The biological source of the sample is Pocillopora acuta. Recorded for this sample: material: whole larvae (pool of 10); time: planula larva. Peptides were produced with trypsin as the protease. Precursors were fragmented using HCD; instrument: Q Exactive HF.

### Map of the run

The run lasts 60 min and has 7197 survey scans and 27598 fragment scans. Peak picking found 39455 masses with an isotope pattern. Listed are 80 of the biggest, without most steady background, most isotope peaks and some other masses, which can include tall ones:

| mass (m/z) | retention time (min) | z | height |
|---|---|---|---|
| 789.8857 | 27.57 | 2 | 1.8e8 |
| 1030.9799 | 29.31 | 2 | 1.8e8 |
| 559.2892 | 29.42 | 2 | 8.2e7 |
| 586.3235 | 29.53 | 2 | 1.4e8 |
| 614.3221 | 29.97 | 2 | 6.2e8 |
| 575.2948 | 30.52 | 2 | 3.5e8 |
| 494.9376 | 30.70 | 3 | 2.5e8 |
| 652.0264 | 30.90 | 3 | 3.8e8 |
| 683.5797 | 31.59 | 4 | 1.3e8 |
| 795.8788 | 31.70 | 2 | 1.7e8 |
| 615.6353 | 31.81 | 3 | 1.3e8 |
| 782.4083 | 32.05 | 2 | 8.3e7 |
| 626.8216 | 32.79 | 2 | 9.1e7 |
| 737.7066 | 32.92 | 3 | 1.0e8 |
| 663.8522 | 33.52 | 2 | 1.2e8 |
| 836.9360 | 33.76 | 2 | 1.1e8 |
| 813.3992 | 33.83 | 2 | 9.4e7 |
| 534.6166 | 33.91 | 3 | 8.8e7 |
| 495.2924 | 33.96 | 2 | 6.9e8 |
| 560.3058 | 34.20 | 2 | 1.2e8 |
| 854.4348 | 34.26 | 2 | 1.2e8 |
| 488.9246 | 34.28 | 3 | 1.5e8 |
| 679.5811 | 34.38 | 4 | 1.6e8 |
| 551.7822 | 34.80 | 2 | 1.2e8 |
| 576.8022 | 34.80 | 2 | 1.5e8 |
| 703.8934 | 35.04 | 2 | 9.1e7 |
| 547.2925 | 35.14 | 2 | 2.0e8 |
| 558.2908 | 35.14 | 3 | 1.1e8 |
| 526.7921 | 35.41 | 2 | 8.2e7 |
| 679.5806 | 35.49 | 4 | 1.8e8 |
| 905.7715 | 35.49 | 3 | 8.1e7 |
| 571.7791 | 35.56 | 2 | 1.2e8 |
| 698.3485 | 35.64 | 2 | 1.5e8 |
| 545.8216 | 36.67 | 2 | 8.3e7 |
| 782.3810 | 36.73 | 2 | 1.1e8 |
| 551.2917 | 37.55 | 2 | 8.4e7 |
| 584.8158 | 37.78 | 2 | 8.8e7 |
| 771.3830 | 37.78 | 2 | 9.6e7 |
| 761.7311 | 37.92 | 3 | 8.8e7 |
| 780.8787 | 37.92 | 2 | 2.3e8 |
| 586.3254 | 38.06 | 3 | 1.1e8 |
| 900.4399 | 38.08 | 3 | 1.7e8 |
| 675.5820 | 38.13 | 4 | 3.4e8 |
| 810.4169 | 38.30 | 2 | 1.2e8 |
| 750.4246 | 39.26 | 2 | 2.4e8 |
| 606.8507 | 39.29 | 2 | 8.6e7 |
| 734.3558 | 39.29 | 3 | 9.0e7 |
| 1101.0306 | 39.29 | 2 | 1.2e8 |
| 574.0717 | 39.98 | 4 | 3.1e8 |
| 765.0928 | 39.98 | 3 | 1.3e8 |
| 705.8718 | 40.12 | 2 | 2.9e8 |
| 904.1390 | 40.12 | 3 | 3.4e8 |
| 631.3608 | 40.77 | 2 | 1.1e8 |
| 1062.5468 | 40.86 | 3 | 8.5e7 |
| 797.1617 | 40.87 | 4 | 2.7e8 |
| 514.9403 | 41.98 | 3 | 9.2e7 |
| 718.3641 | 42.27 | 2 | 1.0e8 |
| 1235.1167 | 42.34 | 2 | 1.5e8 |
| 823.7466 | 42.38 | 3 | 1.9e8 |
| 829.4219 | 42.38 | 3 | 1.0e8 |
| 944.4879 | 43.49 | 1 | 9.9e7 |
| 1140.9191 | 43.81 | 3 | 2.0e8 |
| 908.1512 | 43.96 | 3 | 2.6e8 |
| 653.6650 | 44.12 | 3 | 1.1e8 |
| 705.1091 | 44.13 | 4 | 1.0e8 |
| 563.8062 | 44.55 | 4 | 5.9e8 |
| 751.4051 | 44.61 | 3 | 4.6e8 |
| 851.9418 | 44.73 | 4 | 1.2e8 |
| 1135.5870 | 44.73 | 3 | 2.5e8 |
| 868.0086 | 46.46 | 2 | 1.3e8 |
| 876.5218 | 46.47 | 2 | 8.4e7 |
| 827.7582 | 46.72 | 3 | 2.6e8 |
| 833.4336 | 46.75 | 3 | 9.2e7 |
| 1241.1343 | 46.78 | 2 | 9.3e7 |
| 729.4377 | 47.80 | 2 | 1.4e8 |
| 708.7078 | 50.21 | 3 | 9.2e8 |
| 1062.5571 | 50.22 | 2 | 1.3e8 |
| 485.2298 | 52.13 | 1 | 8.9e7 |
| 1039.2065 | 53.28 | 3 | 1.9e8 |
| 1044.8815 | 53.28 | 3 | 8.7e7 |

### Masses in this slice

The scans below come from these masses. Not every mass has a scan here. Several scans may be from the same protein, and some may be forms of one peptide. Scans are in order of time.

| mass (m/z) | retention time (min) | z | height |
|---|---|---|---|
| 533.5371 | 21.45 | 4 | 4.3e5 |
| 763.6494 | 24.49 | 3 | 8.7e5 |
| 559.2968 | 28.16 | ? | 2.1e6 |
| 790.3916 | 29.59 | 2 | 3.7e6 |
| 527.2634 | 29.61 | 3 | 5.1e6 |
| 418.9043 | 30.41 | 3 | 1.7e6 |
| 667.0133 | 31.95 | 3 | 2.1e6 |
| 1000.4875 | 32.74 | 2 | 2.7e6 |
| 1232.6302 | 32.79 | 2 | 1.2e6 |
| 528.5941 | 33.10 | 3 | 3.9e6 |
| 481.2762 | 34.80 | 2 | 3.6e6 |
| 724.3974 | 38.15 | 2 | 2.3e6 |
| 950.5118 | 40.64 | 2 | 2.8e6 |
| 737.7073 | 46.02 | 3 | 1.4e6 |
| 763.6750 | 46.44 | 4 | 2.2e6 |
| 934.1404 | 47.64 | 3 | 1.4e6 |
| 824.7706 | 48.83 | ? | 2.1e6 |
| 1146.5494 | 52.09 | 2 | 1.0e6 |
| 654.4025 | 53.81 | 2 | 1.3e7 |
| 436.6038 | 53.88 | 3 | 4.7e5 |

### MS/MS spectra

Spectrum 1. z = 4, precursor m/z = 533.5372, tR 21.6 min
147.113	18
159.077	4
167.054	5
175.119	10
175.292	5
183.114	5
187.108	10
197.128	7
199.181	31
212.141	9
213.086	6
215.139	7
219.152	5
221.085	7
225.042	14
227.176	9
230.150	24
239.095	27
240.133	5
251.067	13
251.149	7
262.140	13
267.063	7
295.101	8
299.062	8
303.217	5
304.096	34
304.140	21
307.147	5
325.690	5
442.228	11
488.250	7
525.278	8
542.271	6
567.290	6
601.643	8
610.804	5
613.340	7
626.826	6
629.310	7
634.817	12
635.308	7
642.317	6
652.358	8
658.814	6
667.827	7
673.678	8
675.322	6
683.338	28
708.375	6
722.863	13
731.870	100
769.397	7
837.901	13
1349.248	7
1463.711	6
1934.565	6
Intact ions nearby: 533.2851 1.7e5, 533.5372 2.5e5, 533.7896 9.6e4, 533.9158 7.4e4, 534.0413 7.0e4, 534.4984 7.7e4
Candidate sequences:
  LLTKPDPPGYRPEKFEDK isolated at M+1 (confidence 0.90)
What each peak is:
- y1, 147.113
- y2, 262.140
- y10^2+, 634.817
- y11^2+, 683.338
- y12^2+, 731.870
- y12^3+, 488.250
- y14^2+, 837.901
- y15^3+, 601.643
- b2, 227.176
- y12-H2O^2+, 722.863
- a2, 199.181
- int TKPD, 442.228

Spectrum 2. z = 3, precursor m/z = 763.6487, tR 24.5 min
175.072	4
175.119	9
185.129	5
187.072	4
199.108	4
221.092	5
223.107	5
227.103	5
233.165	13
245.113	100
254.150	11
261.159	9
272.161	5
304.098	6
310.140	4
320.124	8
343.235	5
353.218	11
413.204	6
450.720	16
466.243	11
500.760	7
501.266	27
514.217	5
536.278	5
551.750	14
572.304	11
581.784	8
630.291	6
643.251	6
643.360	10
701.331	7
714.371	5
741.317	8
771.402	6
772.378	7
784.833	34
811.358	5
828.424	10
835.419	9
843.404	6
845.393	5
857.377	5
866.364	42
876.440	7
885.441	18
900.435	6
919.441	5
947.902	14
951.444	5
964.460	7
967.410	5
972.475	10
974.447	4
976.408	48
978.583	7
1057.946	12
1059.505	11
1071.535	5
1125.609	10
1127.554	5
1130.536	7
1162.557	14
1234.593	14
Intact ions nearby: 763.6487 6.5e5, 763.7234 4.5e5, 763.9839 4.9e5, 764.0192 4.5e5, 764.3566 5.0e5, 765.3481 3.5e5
Candidate sequences:
  SSYGYYSTYDSDYRDYQR (confidence 0.99)
What each peak is:
- y1, 175.119
- y3, 466.243
- y6, 900.435
- y6^2+, 450.720
- y8^2+, 551.750
- y11^2+, 741.317
- y12^2+, 784.833
- y13^2+, 866.364
- y14^2+, 947.902
- y15^2+, 976.408
- y16^2+, 1057.946
- b2, 175.072
- y15-H2O^2+, 967.410
- b3-H2O, 320.124
- a3, 310.140

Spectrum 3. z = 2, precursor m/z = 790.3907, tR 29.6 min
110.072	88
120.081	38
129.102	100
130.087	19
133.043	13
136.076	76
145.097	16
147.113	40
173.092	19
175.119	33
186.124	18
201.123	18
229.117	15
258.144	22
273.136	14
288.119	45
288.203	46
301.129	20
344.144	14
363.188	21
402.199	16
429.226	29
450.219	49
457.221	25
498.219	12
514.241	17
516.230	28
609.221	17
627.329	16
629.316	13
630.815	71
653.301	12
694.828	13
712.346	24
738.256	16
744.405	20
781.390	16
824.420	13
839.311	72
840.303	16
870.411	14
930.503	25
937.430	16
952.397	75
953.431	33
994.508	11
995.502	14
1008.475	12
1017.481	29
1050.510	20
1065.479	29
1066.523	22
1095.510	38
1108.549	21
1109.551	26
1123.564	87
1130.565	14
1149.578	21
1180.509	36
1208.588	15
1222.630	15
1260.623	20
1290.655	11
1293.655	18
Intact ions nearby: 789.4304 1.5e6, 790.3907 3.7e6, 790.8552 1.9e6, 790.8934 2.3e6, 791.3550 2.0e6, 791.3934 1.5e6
Candidate sequences:
  GVYHGIENFISSEK (confidence 0.99)
What each peak is:
- y1, 147.113
- y3, 363.188
- y4, 450.219
- y7, 824.420
- y10, 1123.564
- y11, 1260.623
- y11^2+, 630.815
- y12^2+, 712.346
- b4, 457.221
- b5, 514.241
- b6, 627.329
- b8, 870.411
- b9, 1017.481
- b10, 1130.565
- y1-NH3, 130.087
- y2-H2O, 258.144
- a2, 129.102
- a4, 429.226
- precursor-H2O^2+, 781.390
- int IS, 201.123
- int YH-CO, 273.136
- int YH, 301.129
- imm. H, 110.072
- imm. F, 120.081
- imm. Y, 136.076

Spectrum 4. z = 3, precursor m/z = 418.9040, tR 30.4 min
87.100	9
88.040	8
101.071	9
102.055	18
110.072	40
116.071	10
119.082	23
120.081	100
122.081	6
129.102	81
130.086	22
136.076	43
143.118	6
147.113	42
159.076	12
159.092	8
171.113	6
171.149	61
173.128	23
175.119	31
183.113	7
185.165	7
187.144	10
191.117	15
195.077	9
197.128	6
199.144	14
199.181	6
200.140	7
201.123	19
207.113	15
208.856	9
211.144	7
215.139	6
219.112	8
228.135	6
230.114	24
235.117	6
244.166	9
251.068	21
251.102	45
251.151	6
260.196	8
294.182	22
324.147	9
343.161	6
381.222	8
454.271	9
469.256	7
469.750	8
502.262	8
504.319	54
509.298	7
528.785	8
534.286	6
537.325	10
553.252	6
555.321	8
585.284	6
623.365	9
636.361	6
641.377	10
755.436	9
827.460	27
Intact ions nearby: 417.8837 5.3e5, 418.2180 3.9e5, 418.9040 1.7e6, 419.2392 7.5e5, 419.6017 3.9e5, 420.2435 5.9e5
Candidate sequences:
  VVTQWHPLFK (confidence 0.99)
What each peak is:
- y1, 147.113
- y2, 294.182
- y4, 504.319
- y5, 641.377
- y6, 827.460
- y8^2+, 528.785
- b2, 199.144
- y1-H2O, 129.102
- y1-NH3, 130.086
- y7-NH3^2+, 469.750
- a2, 171.149
- int WHPL, 534.286
- int TQWH, 553.252
- imm. Q, 101.071
- imm. H, 110.072
- imm. F, 120.081
- imm. W, 159.092

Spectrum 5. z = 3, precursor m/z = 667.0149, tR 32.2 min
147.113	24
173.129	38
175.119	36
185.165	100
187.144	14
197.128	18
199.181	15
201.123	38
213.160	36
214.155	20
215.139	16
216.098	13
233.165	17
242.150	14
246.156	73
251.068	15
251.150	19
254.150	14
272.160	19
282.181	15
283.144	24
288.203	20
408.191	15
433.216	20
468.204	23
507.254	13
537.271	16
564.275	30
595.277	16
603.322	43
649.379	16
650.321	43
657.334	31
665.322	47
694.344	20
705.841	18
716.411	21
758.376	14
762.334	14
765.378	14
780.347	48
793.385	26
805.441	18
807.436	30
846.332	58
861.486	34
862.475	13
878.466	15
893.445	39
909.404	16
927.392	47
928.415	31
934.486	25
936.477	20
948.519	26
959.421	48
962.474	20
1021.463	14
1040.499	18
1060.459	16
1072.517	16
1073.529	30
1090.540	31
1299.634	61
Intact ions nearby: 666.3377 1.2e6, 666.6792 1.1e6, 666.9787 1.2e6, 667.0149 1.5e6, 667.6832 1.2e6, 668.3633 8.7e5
Candidate sequences:
  LVSLASQPEHESFVLDAR isolated at M+1 (confidence 0.90)
What each peak is:
- y1, 175.119
- y2, 246.156
- y7, 807.436
- y8, 936.477
- y9, 1073.529
- y9^2+, 537.271
- y11, 1299.634
- y11^2+, 650.321
- y14^2+, 793.385
- y16^2+, 893.445
- b2, 213.160
- y12-NH3^2+, 705.841
- b3-H2O, 282.181
- a2, 185.165
- int SLA-H2O, 254.150
- int SLA, 272.160

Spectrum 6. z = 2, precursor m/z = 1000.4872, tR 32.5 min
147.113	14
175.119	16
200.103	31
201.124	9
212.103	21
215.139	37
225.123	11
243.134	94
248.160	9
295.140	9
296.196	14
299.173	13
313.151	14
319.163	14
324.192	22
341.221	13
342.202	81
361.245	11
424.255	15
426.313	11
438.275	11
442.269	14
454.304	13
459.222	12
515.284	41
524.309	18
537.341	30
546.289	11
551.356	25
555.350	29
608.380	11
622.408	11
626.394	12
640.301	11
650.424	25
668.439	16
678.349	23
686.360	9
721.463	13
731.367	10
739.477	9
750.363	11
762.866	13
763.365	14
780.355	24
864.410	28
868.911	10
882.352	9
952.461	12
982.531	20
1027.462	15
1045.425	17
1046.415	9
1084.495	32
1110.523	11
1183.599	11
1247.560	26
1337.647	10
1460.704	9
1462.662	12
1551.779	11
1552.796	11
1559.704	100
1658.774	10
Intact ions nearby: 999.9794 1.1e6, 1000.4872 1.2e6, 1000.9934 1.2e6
Candidate sequences:
  ELVVPSQYGYGEYPVGDK (confidence 0.99)
What each peak is:
- y1, 147.113
- y3, 319.163
- y5, 515.284
- y6, 678.349
- y8, 864.410
- y10, 1084.495
- y11, 1247.560
- y13, 1462.662
- y14, 1559.704
- y14^2+, 780.355
- y15, 1658.774
- b2, 243.134
- b3, 342.202
- b2-H2O, 225.123
- b3-H2O, 324.192
- a2, 215.139
- int PSQ-H2O, 295.140
- int VVP, 296.196
- int PSQ, 313.151

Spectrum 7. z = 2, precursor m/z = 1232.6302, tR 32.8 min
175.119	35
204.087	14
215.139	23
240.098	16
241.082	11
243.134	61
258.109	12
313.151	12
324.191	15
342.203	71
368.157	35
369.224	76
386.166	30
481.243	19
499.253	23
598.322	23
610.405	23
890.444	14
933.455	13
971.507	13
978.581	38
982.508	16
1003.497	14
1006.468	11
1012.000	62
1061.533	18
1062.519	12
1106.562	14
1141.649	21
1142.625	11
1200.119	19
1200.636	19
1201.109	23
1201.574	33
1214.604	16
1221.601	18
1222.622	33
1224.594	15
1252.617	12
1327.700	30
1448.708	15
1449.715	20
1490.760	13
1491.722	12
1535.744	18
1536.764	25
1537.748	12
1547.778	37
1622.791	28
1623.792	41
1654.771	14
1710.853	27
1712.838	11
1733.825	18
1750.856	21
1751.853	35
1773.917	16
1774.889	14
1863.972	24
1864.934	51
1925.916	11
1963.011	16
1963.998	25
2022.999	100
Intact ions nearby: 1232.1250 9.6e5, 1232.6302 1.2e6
Candidate sequences:
  ELVVPSQYGYGEYPVGDKIPPR isolated at M+1 (confidence 0.99)
What each peak is:
- y1, 175.119
- y3, 369.224
- y5, 610.405
- y9, 978.581
- y10, 1141.649
- y12, 1327.700
- y13, 1490.760
- y14, 1547.778
- y15, 1710.853
- y17, 1925.916
- y18, 2022.999
- y18^2+, 1012.000
- y19^2+, 1061.533
- b2, 243.134
- b3, 342.203
- y18-NH3^2+, 1003.497
- b3-H2O, 324.191
- a2, 215.139
- int PSQ, 313.151

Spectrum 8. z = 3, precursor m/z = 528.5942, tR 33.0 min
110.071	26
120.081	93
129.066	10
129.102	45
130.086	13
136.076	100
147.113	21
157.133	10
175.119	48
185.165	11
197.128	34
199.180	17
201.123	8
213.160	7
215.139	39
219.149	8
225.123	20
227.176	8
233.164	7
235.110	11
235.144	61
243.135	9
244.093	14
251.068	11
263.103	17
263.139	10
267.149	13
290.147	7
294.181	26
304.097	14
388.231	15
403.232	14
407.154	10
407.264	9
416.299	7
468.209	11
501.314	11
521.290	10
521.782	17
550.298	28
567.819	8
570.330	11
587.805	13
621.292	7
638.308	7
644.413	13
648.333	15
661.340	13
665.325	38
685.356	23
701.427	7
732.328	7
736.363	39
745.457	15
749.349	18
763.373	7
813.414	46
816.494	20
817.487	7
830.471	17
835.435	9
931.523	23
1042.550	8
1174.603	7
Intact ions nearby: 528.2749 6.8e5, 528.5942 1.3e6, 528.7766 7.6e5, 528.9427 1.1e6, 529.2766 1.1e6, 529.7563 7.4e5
Candidate sequences:
  TKDFEQVADFIDR (confidence 0.99)
What each peak is:
- y1, 175.119
- y2, 290.147
- y3, 403.232
- y4, 550.298
- y5, 665.325
- y6, 736.363
- y7, 835.435
- b5, 621.292
- b6, 749.349
- b6-NH3, 732.328
- imm. F, 120.081
Likely also present: YVFDQDATDLLKR/3 at m/z 528.61, with b2 263.139, y3 416.299, y5 644.413, y6 745.457, y7 816.494, y8 931.523, y10 1174.603

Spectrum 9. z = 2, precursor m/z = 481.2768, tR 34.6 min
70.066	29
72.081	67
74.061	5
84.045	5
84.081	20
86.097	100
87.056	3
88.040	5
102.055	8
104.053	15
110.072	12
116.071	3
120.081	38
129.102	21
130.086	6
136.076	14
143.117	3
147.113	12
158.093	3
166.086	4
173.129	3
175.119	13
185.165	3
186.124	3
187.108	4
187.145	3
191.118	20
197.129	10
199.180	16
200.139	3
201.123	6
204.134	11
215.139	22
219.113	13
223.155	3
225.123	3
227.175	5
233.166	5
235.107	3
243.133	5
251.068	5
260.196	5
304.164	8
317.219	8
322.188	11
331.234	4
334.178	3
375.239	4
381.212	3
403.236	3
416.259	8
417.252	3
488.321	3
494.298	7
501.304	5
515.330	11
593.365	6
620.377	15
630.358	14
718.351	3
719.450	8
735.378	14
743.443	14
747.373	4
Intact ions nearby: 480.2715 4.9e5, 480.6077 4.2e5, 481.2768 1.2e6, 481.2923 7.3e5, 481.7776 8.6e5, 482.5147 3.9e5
Candidate sequences:
  AFLDVGLAR (confidence 0.80)
What each peak is:
- y1, 175.119
- y4, 416.259
- y5, 515.330
- y6, 630.358
- y7, 743.443
- b2, 219.113
- y1-NH3, 158.093
- a2, 191.118
- imm. V, 72.081
- imm. L/I, 86.097
- imm. D, 88.040
- imm. F, 120.081
Likely also present: KTVTAMDVVYALK/3 at m/z 480.27, with y1 147.113, y2 260.196, y3 331.234, y4 494.298, b5 501.304, y5 593.365, b7 747.373

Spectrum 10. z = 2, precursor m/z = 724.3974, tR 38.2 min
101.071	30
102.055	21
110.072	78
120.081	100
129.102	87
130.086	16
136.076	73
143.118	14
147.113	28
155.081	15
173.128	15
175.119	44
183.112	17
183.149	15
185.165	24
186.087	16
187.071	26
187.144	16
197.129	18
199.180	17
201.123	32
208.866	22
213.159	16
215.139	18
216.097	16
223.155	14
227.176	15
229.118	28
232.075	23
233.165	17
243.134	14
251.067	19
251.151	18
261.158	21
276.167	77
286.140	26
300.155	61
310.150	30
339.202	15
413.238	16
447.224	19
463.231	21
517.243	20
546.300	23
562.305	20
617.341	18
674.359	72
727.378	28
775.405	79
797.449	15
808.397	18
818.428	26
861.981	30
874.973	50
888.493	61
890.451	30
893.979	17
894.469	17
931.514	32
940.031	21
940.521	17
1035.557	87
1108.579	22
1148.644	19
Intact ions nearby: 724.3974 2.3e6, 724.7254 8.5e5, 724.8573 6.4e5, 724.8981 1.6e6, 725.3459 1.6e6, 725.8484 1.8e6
Candidate sequences:
  GEIIFLTGAGSGIGR (confidence 0.99)
What each peak is:
- y1, 175.119
- y6, 546.300
- y7, 617.341
- y8, 674.359
- y9, 775.405
- y10, 888.493
- y11, 1035.557
- y12, 1148.644
- b2, 187.071
- b3, 300.155
- b4, 413.238
- int GAG, 186.087
- int AGS, 216.097
- imm. E, 102.055
- imm. F, 120.081

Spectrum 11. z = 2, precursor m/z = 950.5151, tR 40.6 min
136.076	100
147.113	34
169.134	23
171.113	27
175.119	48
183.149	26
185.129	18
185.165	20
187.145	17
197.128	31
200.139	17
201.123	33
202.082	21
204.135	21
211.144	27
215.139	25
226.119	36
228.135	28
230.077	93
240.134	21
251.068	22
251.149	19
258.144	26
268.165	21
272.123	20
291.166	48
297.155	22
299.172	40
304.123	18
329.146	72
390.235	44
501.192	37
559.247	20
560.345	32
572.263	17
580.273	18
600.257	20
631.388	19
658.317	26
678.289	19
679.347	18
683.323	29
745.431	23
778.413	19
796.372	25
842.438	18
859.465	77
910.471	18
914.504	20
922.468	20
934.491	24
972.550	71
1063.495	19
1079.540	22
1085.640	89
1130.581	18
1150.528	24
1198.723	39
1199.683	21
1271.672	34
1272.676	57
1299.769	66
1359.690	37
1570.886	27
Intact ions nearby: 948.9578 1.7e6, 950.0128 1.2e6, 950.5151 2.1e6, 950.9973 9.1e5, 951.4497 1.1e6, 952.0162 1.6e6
Candidate sequences:
  NDVGDVTILINNAGIVSGK isolated at M+1 (confidence 0.99)
What each peak is:
- y1, 147.113
- y2, 204.135
- y3, 291.166
- y4, 390.235
- y6, 560.345
- y7, 631.388
- y8, 745.431
- y9, 859.465
- y10, 972.550
- y11, 1085.640
- y12, 1198.723
- y13, 1299.769
- y16, 1570.886
- b2, 230.077
- b3, 329.146
- b5, 501.192
- b6, 600.257
- y9-NH3, 842.438
- b8-H2O, 796.372
- a2, 202.082
- int GI, 171.113
- int TI-CO, 187.145
- int TI-H2O, 197.128
- int IN-CO, 200.139
- int VT, 201.123
- int TI, 215.139
- int IN, 228.135
- int DVG, 272.123

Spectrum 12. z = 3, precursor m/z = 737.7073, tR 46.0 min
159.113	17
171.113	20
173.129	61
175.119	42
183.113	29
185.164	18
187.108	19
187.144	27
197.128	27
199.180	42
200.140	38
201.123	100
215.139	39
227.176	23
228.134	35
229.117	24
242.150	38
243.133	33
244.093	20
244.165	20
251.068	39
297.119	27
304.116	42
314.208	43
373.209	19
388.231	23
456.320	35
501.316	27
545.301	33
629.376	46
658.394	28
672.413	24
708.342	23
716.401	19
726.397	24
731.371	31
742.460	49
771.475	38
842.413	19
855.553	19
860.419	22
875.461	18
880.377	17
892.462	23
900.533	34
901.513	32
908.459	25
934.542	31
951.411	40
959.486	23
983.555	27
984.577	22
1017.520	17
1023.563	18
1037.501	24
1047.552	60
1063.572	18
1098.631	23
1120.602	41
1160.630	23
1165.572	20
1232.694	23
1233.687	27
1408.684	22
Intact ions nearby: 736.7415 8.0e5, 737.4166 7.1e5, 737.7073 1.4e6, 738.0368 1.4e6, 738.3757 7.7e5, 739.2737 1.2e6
Candidate sequences:
  EANFNILGSVQESLYNHFK isolated at M+1 (confidence 0.40)
  EANFNLLGSVQESLYNHFK isolated at M+1 (confidence 0.40)
Leucine and isoleucine cannot be told apart here.
What each peak is for the first candidate:
- y5, 708.342
- y7, 908.459
- y8, 1037.501
- y9, 1165.572
- y12, 1408.684
- b3-H2O, 297.119

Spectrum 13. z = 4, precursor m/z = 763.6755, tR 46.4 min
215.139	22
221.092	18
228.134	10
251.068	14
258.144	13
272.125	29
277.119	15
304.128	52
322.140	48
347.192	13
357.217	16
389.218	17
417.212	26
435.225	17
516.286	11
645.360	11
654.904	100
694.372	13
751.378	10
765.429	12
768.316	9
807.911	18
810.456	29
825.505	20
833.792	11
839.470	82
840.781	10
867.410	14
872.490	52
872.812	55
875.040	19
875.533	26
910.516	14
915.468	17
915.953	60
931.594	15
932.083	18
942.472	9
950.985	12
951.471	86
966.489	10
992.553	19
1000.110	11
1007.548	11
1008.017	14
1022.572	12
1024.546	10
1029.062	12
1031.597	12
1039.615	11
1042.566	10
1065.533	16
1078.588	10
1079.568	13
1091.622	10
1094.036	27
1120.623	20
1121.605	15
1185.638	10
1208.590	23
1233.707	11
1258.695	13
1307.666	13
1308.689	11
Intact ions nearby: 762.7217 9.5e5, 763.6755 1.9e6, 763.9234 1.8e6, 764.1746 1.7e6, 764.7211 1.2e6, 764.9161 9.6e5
Candidate sequences:
  GYTLVSGGSDNHLVLLDLRPLAIGGALAEK isolated at M+2 (confidence 0.90)
What each peak is:
- y3, 347.192
- y7, 645.360
- y11, 1039.615
- y13^2+, 654.904
- y16^2+, 825.505
- y17^2+, 875.040
- y18^2+, 931.594
- y19^2+, 1000.110
- y24^3+, 810.456
- y25^2+, 1258.695
- y25^3+, 839.470
- y26^3+, 872.490
- b2, 221.092
- b3, 322.140
- b4, 435.225
- y2-H2O, 258.144
- b3-H2O, 304.128
- b4-H2O, 417.212
- b5-H2O, 516.286
- int TL, 215.139
- int IGG, 228.134

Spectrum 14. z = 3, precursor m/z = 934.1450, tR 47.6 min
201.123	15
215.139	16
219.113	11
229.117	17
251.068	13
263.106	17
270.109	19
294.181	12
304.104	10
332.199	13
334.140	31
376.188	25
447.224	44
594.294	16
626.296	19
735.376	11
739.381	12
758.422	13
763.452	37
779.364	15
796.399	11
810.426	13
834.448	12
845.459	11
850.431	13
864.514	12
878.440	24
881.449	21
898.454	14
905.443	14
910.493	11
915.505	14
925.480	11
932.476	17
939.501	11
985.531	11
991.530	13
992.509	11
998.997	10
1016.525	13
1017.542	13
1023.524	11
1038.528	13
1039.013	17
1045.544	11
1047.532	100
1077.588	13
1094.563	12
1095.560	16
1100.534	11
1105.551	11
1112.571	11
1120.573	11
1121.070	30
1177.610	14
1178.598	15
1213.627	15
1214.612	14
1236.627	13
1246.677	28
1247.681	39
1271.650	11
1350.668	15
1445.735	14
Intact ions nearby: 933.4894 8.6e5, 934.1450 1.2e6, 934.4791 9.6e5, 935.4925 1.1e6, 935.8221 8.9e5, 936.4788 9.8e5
Candidate sequences:
  IDFALFPGLQGGPHNNQIAALC(cam)TAFK (confidence 0.99)
What each peak is:
- y2, 294.181
- y5, 626.296
- y6, 739.381
- y7, 810.426
- y8, 881.449
- y11, 1236.627
- y12, 1350.668
- y19^2+, 998.997
- y20^2+, 1047.532
- y21^2+, 1121.070
- y22^2+, 1177.610
- b2, 229.117
- b3, 376.188
- b4, 447.224
- y10-NH3, 1105.551
- y13-H2O^2+, 735.376
- y17-NH3^2+, 905.443
- y20-H2O^2+, 1038.528
- y20-NH3^2+, 1039.013
- y21-NH3^2+, 1112.571
- a2, 201.123
- int FA, 219.113
- int FAL, 332.199
- int DFA, 334.140

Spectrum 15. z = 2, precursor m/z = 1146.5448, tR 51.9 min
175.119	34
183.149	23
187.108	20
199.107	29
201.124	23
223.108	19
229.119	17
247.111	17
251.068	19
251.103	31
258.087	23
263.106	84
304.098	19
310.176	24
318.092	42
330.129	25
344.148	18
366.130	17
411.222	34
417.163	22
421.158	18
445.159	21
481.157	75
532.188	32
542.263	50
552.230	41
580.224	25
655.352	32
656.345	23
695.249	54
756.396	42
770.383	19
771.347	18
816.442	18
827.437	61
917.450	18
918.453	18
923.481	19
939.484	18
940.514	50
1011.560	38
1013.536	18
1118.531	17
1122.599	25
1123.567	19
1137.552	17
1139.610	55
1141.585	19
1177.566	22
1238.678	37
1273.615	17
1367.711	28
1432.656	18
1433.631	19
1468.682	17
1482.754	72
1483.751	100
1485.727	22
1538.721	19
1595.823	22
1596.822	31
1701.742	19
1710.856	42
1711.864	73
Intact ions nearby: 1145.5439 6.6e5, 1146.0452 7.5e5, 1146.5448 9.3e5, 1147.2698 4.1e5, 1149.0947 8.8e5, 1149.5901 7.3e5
Candidate sequences:
  YSDDVDIDEVQALATLMTYK isolated at M+2 (confidence 0.99)
What each peak is:
- y2, 310.176
- y3, 411.222
- y4, 542.263
- y5, 655.352
- y6, 756.396
- y7, 827.437
- y8, 940.514
- y9, 1011.560
- y10, 1139.610
- y11, 1238.678
- y12, 1367.711
- y13, 1482.754
- y14, 1595.823
- y15, 1710.856
- b2, 251.103
- b3, 366.130
- b4, 481.157
- b5, 580.224
- b6, 695.249
- y8-NH3, 923.481
- y10-NH3, 1122.599
- a2, 223.108
- a5, 552.230
- int DI-CO, 201.124
- int DI, 229.119
- int SDD, 318.092
- int DDV, 330.129
- int SDDV, 417.163
- int DDVD, 445.159
- y13 M+1, 1483.751
- y14 M+1, 1596.822
- y15 M+1, 1711.864

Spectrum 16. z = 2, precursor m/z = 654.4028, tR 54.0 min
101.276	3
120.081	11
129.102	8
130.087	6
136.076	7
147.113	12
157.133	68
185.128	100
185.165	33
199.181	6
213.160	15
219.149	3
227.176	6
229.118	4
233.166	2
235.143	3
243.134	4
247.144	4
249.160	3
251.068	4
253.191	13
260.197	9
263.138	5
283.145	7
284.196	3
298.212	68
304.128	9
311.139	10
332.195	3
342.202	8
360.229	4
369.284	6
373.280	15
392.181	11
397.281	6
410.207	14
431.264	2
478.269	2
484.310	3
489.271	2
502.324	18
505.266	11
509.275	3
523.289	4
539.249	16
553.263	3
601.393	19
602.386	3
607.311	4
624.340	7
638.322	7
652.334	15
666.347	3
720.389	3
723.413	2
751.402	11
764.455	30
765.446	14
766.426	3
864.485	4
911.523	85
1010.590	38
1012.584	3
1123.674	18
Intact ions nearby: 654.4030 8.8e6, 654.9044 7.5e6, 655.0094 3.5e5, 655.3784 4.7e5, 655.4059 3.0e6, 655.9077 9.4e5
Candidate sequences:
  ALLVFYVELLK (confidence 0.99)
What each peak is:
- y1, 147.113
- y2, 260.197
- y3, 373.280
- y4, 502.324
- y5, 601.393
- y6, 764.455
- y7, 911.523
- y8, 1010.590
- y9, 1123.674
- b2, 185.128
- b3, 298.212
- b4, 397.281
- y1-H2O, 129.102
- y1-NH3, 130.087
- y4-H2O, 484.310
- a2, 157.133
- a4, 369.284
- int LV-CO, 185.165
- int LL-CO, 199.181
- int LV, 213.160
- int VF-CO, 219.149
- int LL, 227.176
- int VE, 229.118
- int YV-CO, 235.143
- int EL, 243.134
- int VF, 247.144
- int YV, 263.138
- int FY-CO, 283.145
- int FY, 311.139
- int VEL, 342.202
- int LVF, 360.229
- int YVE, 392.181
- int VFY, 410.207
- int YVEL, 505.266
- int VFYV, 509.275
- int LVFY, 523.289
- int FYVE, 539.249
- imm. F, 120.081
- imm. Y, 136.076

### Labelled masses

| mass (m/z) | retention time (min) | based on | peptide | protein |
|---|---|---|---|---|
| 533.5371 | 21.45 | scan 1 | LLTKPDPPGYRPEKFEDK isolated at M+1 | Glutamate dehydrogenase (A0AAU9XI74) |
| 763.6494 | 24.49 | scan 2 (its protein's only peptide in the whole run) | SSYGYYSTYDSDYRDYQR | RRM domain-containing protein (A0A3M6TS97) (rests on one peptide) |
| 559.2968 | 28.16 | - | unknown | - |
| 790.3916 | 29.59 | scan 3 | GVYHGIENFISSEK | Glutamate dehydrogenase (A0AAU9XI74) |
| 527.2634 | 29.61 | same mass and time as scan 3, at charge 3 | GVYHGIENFISSEK | Glutamate dehydrogenase (A0AAU9XI74) |
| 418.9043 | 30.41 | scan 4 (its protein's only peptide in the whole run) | VVTQWHPLFK | C2 domain-containing protein (A0A3M6TWL1) (rests on one peptide) |
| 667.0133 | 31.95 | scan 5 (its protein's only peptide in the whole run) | LVSLASQPEHESFVLDAR isolated at M+1 | Uncharacterized protein (A0A3M6T6G9) (rests on one peptide) |
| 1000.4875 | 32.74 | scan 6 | ELVVPSQYGYGEYPVGDK | peptidylprolyl isomerase (A0AAU9XYN6) |
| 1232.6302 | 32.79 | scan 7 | ELVVPSQYGYGEYPVGDKIPPR isolated at M+1 | peptidylprolyl isomerase (A0AAU9XYN6) |
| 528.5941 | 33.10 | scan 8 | TKDFEQVADFIDR | Serine hydroxymethyltransferase (A0A3M6URC1) |
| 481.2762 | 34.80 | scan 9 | AFLDVGLAR (uncertain) | Large ribosomal subunit protein uL18 (A0A3M6UZY0), if the peptide is right |
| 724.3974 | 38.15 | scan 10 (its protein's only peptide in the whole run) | GEIIFLTGAGSGIGR | Epidermal retinol dehydrogenase 2 (A0A3M6TE89) (rests on one peptide) |
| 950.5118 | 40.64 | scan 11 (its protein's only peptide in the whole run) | NDVGDVTILINNAGIVSGK isolated at M+1 | Epidermal retinol dehydrogenase 2 (A0A3M6TE89) (rests on one peptide) |
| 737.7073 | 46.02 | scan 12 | EANFNILGSVQESLYNHFK isolated at M+1 (only a guess) | Glutamate dehydrogenase (A0AAU9XI74), if the peptide is right |
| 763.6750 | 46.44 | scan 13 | GYTLVSGGSDNHLVLLDLRPLAIGGALAEK isolated at M+2 | Serine hydroxymethyltransferase (A0A3M6URC1) |
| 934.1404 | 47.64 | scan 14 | IDFALFPGLQGGPHNNQIAALC(cam)TAFK | Serine hydroxymethyltransferase (A0A3M6URC1) |
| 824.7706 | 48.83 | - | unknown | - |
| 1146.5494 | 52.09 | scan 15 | YSDDVDIDEVQALATLMTYK isolated at M+2 | Glutamate dehydrogenase (A0AAU9XI74) |
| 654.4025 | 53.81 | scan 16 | ALLVFYVELLK | peptidylprolyl isomerase (A0AAU9XYN6) |
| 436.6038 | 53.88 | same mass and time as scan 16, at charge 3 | ALLVFYVELLK | peptidylprolyl isomerase (A0AAU9XYN6) |

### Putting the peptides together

- Scans 1, 3 and 15: 3 peptides of Glutamate dehydrogenase (PMEA_00023870, A0AAU9XI74, Pocillopora meandrina). These scans cover residues 61-78, 132-151 and 255-268 of its 536 residues. Scan 12 may belong here too.
- Scans 6, 7 and 16: 3 peptides of peptidylprolyl isomerase (PMEA_00033941, A0AAU9XYN6, Pocillopora meandrina). These scans cover residues 100-132 of its 212 residues.
- Scans 8, 13 and 14: 3 peptides of Serine hydroxymethyltransferase (pdam_00006233, A0A3M6URC1, Pocillopora damicornis). These scans cover residues 283-308, 337-366 and 406-418 of its 472 residues.
- Scans 10 and 11: 2 peptides of Epidermal retinol dehydrogenase 2 (pdam_00007173, A0A3M6TE89, Pocillopora damicornis). These scans cover residues 37-51 and 110-128 of its 306 residues.